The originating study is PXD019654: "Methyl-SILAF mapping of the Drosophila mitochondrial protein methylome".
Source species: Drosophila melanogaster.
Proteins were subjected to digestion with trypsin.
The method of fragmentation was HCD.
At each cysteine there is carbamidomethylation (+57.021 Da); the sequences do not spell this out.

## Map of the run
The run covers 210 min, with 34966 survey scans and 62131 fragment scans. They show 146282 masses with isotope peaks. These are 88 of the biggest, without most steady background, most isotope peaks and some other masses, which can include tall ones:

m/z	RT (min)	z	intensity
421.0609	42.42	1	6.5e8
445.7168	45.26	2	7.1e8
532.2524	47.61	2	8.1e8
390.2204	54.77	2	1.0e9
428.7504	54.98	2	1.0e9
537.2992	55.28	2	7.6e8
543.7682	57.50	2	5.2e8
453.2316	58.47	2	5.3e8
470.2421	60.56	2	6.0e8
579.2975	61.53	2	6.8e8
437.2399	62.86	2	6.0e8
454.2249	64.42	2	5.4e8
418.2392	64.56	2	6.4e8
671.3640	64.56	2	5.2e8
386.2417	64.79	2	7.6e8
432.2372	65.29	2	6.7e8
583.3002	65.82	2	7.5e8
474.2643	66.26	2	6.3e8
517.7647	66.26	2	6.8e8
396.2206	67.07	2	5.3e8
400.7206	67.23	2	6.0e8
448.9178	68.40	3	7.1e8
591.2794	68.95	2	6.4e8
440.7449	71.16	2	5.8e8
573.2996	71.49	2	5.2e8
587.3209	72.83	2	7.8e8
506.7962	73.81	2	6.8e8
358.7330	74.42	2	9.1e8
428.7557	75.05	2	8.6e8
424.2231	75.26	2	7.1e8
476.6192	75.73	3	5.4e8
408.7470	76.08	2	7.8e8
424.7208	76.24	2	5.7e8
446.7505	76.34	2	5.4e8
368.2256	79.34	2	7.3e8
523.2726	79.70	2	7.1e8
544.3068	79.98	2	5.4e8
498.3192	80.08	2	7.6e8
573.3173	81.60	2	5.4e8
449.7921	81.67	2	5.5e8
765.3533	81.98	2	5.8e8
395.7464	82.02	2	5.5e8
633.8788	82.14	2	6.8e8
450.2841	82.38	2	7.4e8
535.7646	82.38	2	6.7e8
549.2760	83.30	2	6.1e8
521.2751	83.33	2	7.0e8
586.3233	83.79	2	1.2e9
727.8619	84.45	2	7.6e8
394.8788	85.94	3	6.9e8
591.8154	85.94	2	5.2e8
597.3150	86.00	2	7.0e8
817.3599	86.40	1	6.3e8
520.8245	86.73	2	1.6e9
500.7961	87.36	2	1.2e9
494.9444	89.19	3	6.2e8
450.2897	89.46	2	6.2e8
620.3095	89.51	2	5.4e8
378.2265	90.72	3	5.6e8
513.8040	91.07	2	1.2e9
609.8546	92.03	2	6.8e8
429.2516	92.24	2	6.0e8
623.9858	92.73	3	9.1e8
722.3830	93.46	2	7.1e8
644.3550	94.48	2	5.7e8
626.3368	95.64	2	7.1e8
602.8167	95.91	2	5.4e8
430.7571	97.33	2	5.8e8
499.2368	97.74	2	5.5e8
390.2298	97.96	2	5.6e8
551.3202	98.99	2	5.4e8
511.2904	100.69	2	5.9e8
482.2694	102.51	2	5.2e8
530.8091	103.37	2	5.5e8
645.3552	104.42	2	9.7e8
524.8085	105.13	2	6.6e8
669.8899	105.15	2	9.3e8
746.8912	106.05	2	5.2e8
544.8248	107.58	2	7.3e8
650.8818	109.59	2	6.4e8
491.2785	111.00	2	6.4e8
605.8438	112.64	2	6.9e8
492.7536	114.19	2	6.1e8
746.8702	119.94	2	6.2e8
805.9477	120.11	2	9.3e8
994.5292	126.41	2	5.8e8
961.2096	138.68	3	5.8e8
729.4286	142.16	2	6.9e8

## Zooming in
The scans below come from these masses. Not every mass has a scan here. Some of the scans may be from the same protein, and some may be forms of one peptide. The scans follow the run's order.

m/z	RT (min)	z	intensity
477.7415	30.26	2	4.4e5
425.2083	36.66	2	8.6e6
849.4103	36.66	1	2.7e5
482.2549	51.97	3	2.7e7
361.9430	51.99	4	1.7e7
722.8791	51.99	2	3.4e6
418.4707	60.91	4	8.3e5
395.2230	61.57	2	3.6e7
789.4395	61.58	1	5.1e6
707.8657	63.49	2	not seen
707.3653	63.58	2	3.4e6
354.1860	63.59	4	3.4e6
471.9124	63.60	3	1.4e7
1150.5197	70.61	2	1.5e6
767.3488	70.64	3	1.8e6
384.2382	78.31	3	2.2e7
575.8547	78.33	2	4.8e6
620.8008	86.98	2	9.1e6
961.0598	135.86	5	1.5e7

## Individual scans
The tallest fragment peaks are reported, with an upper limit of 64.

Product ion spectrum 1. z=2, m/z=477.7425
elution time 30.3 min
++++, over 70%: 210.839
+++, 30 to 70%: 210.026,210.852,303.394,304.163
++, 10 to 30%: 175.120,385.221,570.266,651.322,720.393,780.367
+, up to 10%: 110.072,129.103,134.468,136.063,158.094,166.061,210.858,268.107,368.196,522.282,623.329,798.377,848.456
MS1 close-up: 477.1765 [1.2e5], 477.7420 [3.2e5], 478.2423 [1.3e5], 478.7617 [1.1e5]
Candidates:
  RIDHEER - confident
What each peak is:
175.120 → y1+
304.163 → y2+
570.266 → y4+
798.377 → y6+
385.221 → b3+
522.282 → b4+
651.322 → b5+
780.367 → b6+
158.094 → y1-NH3+
368.196 → b3-NH3+
623.329 → a5+
110.072 → H immonium

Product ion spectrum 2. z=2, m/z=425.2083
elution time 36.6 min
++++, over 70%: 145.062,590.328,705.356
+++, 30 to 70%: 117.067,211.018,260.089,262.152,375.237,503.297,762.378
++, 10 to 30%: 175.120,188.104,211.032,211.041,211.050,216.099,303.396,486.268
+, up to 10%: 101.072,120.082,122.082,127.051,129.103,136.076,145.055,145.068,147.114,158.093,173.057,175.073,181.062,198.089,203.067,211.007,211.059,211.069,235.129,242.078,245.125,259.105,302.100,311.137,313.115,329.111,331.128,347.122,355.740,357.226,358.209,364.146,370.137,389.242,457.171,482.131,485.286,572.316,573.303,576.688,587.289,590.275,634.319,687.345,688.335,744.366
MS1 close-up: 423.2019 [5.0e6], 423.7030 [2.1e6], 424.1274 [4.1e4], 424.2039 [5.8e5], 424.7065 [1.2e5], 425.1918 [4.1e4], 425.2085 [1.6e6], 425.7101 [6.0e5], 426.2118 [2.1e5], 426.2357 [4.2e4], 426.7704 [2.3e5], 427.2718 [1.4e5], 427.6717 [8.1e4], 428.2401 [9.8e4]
Candidates:
  SGDSQLSR - confident
What each peak is:
175.120 → y1+
262.152 → y2+
375.237 → y3+
503.297 → y4+
590.328 → y5+
705.356 → y6+
762.378 → y7+
145.062 → b2+
260.089 → b3+
347.122 → b4+
158.093 → y1-NH3+
245.125 → y2-NH3+
357.226 → y3-H2O+
358.209 → y3-NH3+
485.286 → y4-H2O+
486.268 → y4-NH3+
572.316 → y5-H2O+
573.303 → y5-NH3+
687.345 → y6-H2O+
688.335 → y6-NH3+
744.366 → y7-H2O+
127.051 → b2-H2O+
242.078 → b3-H2O+
329.111 → b4-H2O+
457.171 → b5-H2O+
117.067 → a2+
173.057 → internal GD
175.073 → internal DS-CO
188.104 → internal SQ-CO
198.089 → internal SQ-H2O
203.067 → internal DS
216.099 → internal SQ
313.115 → internal DSQ-H2O
331.128 → internal DSQ
101.072 → Q immonium

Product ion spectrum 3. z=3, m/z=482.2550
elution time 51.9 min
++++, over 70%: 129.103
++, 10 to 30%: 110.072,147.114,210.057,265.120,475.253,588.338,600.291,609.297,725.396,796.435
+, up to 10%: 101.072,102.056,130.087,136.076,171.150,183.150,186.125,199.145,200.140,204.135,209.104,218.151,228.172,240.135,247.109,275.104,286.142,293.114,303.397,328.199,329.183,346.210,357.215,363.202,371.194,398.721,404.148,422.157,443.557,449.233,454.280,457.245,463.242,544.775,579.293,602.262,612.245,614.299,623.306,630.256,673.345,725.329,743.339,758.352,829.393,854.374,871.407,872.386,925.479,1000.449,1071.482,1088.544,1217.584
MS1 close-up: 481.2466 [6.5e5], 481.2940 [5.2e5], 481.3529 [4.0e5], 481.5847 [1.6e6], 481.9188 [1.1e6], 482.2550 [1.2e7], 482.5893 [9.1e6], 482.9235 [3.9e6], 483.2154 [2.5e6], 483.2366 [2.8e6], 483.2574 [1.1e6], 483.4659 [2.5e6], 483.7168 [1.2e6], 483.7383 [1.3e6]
Candidates:
  VKEYEAHIEQAK - confident
What each peak is:
147.114 → y1+
218.151 → y2+
346.210 → y3+
475.253 → y4+
588.338 → y5+
725.396 → y6+
363.202 → y6++
796.435 → y7+
398.721 → y7++
925.479 → y8+
463.242 → y8++
1088.544 → y9+
544.775 → y9++
1217.584 → y10+
609.297 → y10++
673.345 → y11++
449.233 → y11+++
228.172 → b2+
357.215 → b3+
129.103 → y1-H2O+
130.087 → y1-NH3+
200.140 → y2-H2O+
328.199 → y3-H2O+
329.183 → y3-NH3+
457.245 → y4-H2O+
600.291 → y10-H2O++
209.104 → internal AH
265.120 → internal EY-CO
275.104 → internal EY-H2O
293.114 → internal EY
371.194 → internal IEQ
404.148 → internal EYE-H2O
422.157 → internal EYE
101.072 → Q immonium
102.056 → E immonium
110.072 → H immonium
136.076 → Y immonium

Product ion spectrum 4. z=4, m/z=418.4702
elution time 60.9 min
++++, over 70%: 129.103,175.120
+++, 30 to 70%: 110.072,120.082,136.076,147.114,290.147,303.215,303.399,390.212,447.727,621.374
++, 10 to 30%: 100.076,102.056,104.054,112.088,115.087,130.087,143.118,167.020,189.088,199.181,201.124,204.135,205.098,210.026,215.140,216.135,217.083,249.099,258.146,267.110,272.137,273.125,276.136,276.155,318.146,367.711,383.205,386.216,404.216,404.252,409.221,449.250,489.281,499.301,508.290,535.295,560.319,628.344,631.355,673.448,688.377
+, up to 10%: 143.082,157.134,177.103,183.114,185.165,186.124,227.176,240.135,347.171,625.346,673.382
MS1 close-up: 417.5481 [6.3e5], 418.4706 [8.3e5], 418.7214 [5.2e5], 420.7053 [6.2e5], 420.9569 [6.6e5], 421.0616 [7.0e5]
Candidates:
  RQTIEHEIEMKEK - confident
What each peak is:
147.114 → y1+
276.155 → y2+
404.252 → y3+
535.295 → y4+
386.216 → b3+
499.301 → b4+
628.344 → b5+
383.205 → b6++
447.727 → b7++
129.103 → y1-H2O+
130.087 → y1-NH3+
258.146 → y2-H2O+
102.056 → E immonium
104.054 → M immonium
110.072 → H immonium
112.088 → R-NH3 immonium

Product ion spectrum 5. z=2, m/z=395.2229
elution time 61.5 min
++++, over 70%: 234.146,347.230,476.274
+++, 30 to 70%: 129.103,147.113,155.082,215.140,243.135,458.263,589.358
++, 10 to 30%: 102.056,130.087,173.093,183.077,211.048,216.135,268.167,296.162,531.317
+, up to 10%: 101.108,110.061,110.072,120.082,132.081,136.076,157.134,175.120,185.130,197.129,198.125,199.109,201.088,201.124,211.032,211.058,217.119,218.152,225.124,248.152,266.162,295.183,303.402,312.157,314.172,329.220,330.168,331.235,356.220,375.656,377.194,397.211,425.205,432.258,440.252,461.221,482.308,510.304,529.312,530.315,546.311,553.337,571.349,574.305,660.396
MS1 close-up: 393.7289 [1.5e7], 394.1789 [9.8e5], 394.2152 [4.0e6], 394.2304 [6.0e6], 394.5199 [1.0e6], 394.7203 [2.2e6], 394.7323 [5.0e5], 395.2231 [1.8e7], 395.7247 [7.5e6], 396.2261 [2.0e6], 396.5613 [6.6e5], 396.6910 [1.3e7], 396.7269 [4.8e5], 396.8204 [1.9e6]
Candidates:
  EALELSK - confident
What each peak is:
147.113 → y1+
234.146 → y2+
347.230 → y3+
476.274 → y4+
589.358 → y5+
295.183 → y5++
660.396 → y6+
201.088 → b2+
314.172 → b3+
129.103 → y1-H2O+
130.087 → y1-NH3+
216.135 → y2-H2O+
217.119 → y2-NH3+
329.220 → y3-H2O+
458.263 → y4-H2O+
571.349 → y5-H2O+
183.077 → b2-H2O+
296.162 → b3-H2O+
425.205 → b4-H2O+
102.056 → a1+
173.093 → a2+
157.134 → internal AL-CO
185.130 → internal AL
201.124 → internal LS
215.140 → internal LE-CO
225.124 → internal LE-H2O
243.135 → internal LE
312.157 → internal ELS-H2O
330.168 → internal ELS
356.220 → internal LEL
101.108 → K immonium

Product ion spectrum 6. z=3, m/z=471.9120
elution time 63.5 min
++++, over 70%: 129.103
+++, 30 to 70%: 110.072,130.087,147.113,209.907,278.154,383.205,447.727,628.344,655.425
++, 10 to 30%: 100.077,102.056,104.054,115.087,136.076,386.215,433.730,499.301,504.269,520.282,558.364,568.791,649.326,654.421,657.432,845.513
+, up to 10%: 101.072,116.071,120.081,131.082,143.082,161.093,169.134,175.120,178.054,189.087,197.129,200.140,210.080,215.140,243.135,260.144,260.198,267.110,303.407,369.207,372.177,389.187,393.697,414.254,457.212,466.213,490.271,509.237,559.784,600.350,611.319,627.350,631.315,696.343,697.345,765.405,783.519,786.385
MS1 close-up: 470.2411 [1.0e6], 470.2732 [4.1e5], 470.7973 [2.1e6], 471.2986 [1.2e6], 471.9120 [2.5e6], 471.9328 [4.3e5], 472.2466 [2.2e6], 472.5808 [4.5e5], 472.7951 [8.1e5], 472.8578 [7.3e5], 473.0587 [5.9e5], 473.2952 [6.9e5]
Against scan 4, the neutral mass is about 257.14 Da lighter. The peaks in common include that scan's b3+, b4+, b5+, b6++, b7++ and y1+. Moved by the same mass: that scan's y4+ to 278.154 (y2+ here).
Candidates:
  RQTIEHEIEMK - confident
What each peak is:
147.113 → y1+
278.154 → y2+
520.282 → y4+
649.326 → y5+
786.385 → y6+
393.697 → y6++
386.215 → b3+
499.301 → b4+
628.344 → b5+
765.405 → b6+
383.205 → b6++
447.727 → b7++
504.269 → b8++
568.791 → b9++
129.103 → y1-H2O+
130.087 → y1-NH3+
260.144 → y2-H2O+
389.187 → y3-H2O+
631.315 → y5-H2O+
611.319 → b5-NH3+
559.784 → b9-H2O++
600.350 → a5+
197.129 → internal TI-H2O
215.140 → internal TI
243.135 → internal IE
267.110 → internal EH
372.177 → internal EIE
509.237 → internal IEHE
101.072 → Q immonium
102.056 → E immonium
104.054 → M immonium
110.072 → H immonium

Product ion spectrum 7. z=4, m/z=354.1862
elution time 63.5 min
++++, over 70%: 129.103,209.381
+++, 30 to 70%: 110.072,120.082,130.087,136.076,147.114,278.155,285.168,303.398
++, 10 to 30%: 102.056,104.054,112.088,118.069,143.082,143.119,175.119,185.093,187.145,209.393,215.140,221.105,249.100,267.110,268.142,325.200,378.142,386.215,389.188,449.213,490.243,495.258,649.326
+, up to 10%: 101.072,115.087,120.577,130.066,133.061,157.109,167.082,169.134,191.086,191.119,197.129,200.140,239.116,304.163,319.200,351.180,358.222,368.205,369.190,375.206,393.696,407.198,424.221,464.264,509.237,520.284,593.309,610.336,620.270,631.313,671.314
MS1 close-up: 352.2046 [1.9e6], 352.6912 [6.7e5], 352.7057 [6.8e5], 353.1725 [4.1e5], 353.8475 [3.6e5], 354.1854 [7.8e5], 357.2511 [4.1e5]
Same neutral mass as scan 6, in a different charge state and at about the same time. Shared peaks include scan 6's b3+, y1+, y2+, y4+, y5+ and y6++.
Candidates:
  RQTIEHEIEMK - confident
What each peak is:
147.114 → y1+
278.155 → y2+
407.198 → y3+
520.284 → y4+
649.326 → y5+
393.696 → y6++
285.168 → b2+
386.215 → b3+
129.103 → y1-H2O+
130.087 → y1-NH3+
389.188 → y3-H2O+
631.313 → y5-H2O+
449.213 → y7-H2O++
268.142 → b2-NH3+
368.205 → b3-H2O+
369.190 → b3-NH3+
610.336 → b5-H2O+
358.222 → a3+
509.237 → internal IEHE
101.072 → Q immonium
102.056 → E immonium
104.054 → M immonium
110.072 → H immonium
112.088 → R-NH3 immonium

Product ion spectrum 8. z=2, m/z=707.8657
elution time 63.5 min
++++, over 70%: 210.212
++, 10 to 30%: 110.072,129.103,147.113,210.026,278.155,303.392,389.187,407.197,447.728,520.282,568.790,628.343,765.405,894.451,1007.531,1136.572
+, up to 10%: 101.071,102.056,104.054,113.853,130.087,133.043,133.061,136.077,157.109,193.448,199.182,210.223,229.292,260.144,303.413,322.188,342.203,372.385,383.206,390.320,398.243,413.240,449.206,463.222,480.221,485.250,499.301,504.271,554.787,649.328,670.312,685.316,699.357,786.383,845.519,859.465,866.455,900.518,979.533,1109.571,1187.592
Candidates:
  RQTIEHEIEMK picked at isotope +1 - confident
What each peak is:
147.113 → y1+
278.155 → y2+
407.197 → y3+
520.282 → y4+
649.328 → y5+
786.383 → y6+
499.301 → b4+
628.343 → b5+
765.405 → b6+
383.206 → b6++
894.451 → b7+
447.728 → b7++
1007.531 → b8+
504.271 → b8++
1136.572 → b9+
568.790 → b9++
129.103 → y1-H2O+
130.087 → y1-NH3+
260.144 → y2-H2O+
389.187 → y3-H2O+
449.206 → y7-H2O++
866.455 → a7+
979.533 → a8+
101.071 → Q immonium
102.056 → E immonium
104.054 → M immonium
110.072 → H immonium

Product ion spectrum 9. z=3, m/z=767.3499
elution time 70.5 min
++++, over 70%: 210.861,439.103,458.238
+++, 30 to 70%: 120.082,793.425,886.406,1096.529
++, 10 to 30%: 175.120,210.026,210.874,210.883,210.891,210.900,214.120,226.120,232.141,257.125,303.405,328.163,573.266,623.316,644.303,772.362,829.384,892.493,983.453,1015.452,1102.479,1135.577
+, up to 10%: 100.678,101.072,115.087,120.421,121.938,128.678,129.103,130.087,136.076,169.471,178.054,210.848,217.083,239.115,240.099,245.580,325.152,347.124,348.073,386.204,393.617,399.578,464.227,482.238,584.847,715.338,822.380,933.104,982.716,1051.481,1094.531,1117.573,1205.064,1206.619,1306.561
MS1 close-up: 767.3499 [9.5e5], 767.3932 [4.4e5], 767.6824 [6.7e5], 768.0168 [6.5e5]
Candidates:
  QQPQPDQTAGFSEGGGAADPEGR - confident
What each peak is:
175.120 → y1+
232.141 → y2+
458.238 → y4+
573.266 → y5+
644.303 → y6+
715.338 → y7+
772.362 → y8+
829.384 → y9+
886.406 → y10+
1015.452 → y11+
1102.479 → y12+
1306.561 → y14+
257.125 → b2+
482.238 → b4+
822.380 → b7+
1051.481 → b10+
239.115 → b2-H2O+
240.099 → b2-NH3+
464.227 → b4-H2O+
101.072 → a1+
120.082 → F immonium

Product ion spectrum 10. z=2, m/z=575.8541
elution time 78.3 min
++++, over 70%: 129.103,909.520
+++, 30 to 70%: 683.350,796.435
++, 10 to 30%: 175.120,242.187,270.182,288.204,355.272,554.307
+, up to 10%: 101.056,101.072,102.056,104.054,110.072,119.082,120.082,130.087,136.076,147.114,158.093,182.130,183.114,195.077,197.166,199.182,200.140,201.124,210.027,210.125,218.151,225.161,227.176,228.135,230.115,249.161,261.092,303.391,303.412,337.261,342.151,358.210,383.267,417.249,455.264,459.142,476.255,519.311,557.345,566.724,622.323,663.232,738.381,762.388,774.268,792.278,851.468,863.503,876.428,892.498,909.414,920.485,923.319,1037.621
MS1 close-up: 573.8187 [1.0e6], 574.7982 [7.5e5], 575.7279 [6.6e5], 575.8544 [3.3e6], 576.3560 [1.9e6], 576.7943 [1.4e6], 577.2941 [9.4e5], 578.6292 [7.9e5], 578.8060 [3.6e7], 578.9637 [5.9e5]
Candidates:
  LKLLEHELR - confident
What each peak is:
175.120 → y1+
288.204 → y2+
417.249 → y3+
554.307 → y4+
683.350 → y5+
796.435 → y6+
909.520 → y7+
455.264 → y7++
1037.621 → y8+
519.311 → y8++
242.187 → b2+
355.272 → b3+
863.503 → b7+
158.093 → y1-NH3+
892.498 → y7-NH3+
225.161 → b2-NH3+
337.261 → b3-H2O+
199.182 → internal LL-CO
227.176 → internal LL
102.056 → E immonium
110.072 → H immonium

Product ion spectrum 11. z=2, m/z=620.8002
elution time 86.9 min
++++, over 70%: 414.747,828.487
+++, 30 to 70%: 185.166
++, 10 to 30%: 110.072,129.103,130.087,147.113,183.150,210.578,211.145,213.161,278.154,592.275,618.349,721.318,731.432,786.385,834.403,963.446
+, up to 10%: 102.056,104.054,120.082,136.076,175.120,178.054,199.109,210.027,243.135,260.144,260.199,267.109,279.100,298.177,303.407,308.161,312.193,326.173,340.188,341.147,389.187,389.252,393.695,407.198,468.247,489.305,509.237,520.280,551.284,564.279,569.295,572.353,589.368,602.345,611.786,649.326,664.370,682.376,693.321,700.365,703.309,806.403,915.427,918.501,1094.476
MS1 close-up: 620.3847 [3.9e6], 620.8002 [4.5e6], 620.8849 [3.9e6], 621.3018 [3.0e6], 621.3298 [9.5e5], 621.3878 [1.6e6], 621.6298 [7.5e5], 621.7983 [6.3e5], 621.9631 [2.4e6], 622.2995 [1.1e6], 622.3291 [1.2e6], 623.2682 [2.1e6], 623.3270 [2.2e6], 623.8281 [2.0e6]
Against scan 6, the neutral mass is about 173.13 Da lighter. Shared peaks include scan 6's y1+, y2+, y4+, y5+, y6+ and y6++. Moved by the same mass: that scan's b4+ to 326.173 (b3+ here), b6+ to 592.275 (b5+ here).
Candidates:
  (-17.03)-QTIEHEIEMK - confident
What each peak is:
147.113 → y1+
278.154 → y2+
407.198 → y3+
520.280 → y4+
649.326 → y5+
786.385 → y6+
393.695 → y6++
915.427 → y7+
326.173 → b3+
592.275 → b5+
721.318 → b6+
834.403 → b7+
963.446 → b8+
129.103 → y1-H2O+
130.087 → y1-NH3+
260.144 → y2-H2O+
389.187 → y3-H2O+
308.161 → b3-H2O+
703.309 → b6-H2O+
298.177 → a3+
564.279 → a5+
693.321 → a6+
806.403 → a7+
509.237 → internal IEHE
102.056 → E immonium
104.054 → M immonium
110.072 → H immonium

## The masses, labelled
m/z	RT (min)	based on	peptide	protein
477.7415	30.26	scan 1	RIDHEER	bor
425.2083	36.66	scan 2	SGDSQLSR	bor
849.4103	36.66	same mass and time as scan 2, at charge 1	SGDSQLSR	bor
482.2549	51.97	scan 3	VKEYEAHIEQAK	bor
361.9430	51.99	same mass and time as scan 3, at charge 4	VKEYEAHIEQAK	bor
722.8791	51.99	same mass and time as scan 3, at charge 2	VKEYEAHIEQAK	bor
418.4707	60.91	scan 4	RQTIEHEIEMKEK	bor
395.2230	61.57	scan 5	EALELSK	bor
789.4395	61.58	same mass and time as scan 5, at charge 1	EALELSK	bor
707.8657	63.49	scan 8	RQTIEHEIEMK picked at isotope +1	bor
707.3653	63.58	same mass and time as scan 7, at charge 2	RQTIEHEIEMK	bor
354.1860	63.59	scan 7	RQTIEHEIEMK	bor
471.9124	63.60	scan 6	RQTIEHEIEMK	bor
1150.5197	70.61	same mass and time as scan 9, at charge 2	QQPQPDQTAGFSEGGGAADPEGR	bor
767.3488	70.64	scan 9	QQPQPDQTAGFSEGGGAADPEGR	bor
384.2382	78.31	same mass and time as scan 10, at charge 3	LKLLEHELR	bor
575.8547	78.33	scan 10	LKLLEHELR	bor
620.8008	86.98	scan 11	(-17.03)-QTIEHEIEMK	bor
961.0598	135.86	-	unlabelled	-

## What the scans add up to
- Scans 1, 2, 3, 4, 5, 6, 7, 8, 9, 10 and 11: 9 peptides of ATPase family AAA domain-containing protein 3A homolog (bor, Q9VEX6). These scans cover residues 10-32, 38-45, 79-85, 99-110, 115-121, 177-189 and 192-200 of its 604 residues.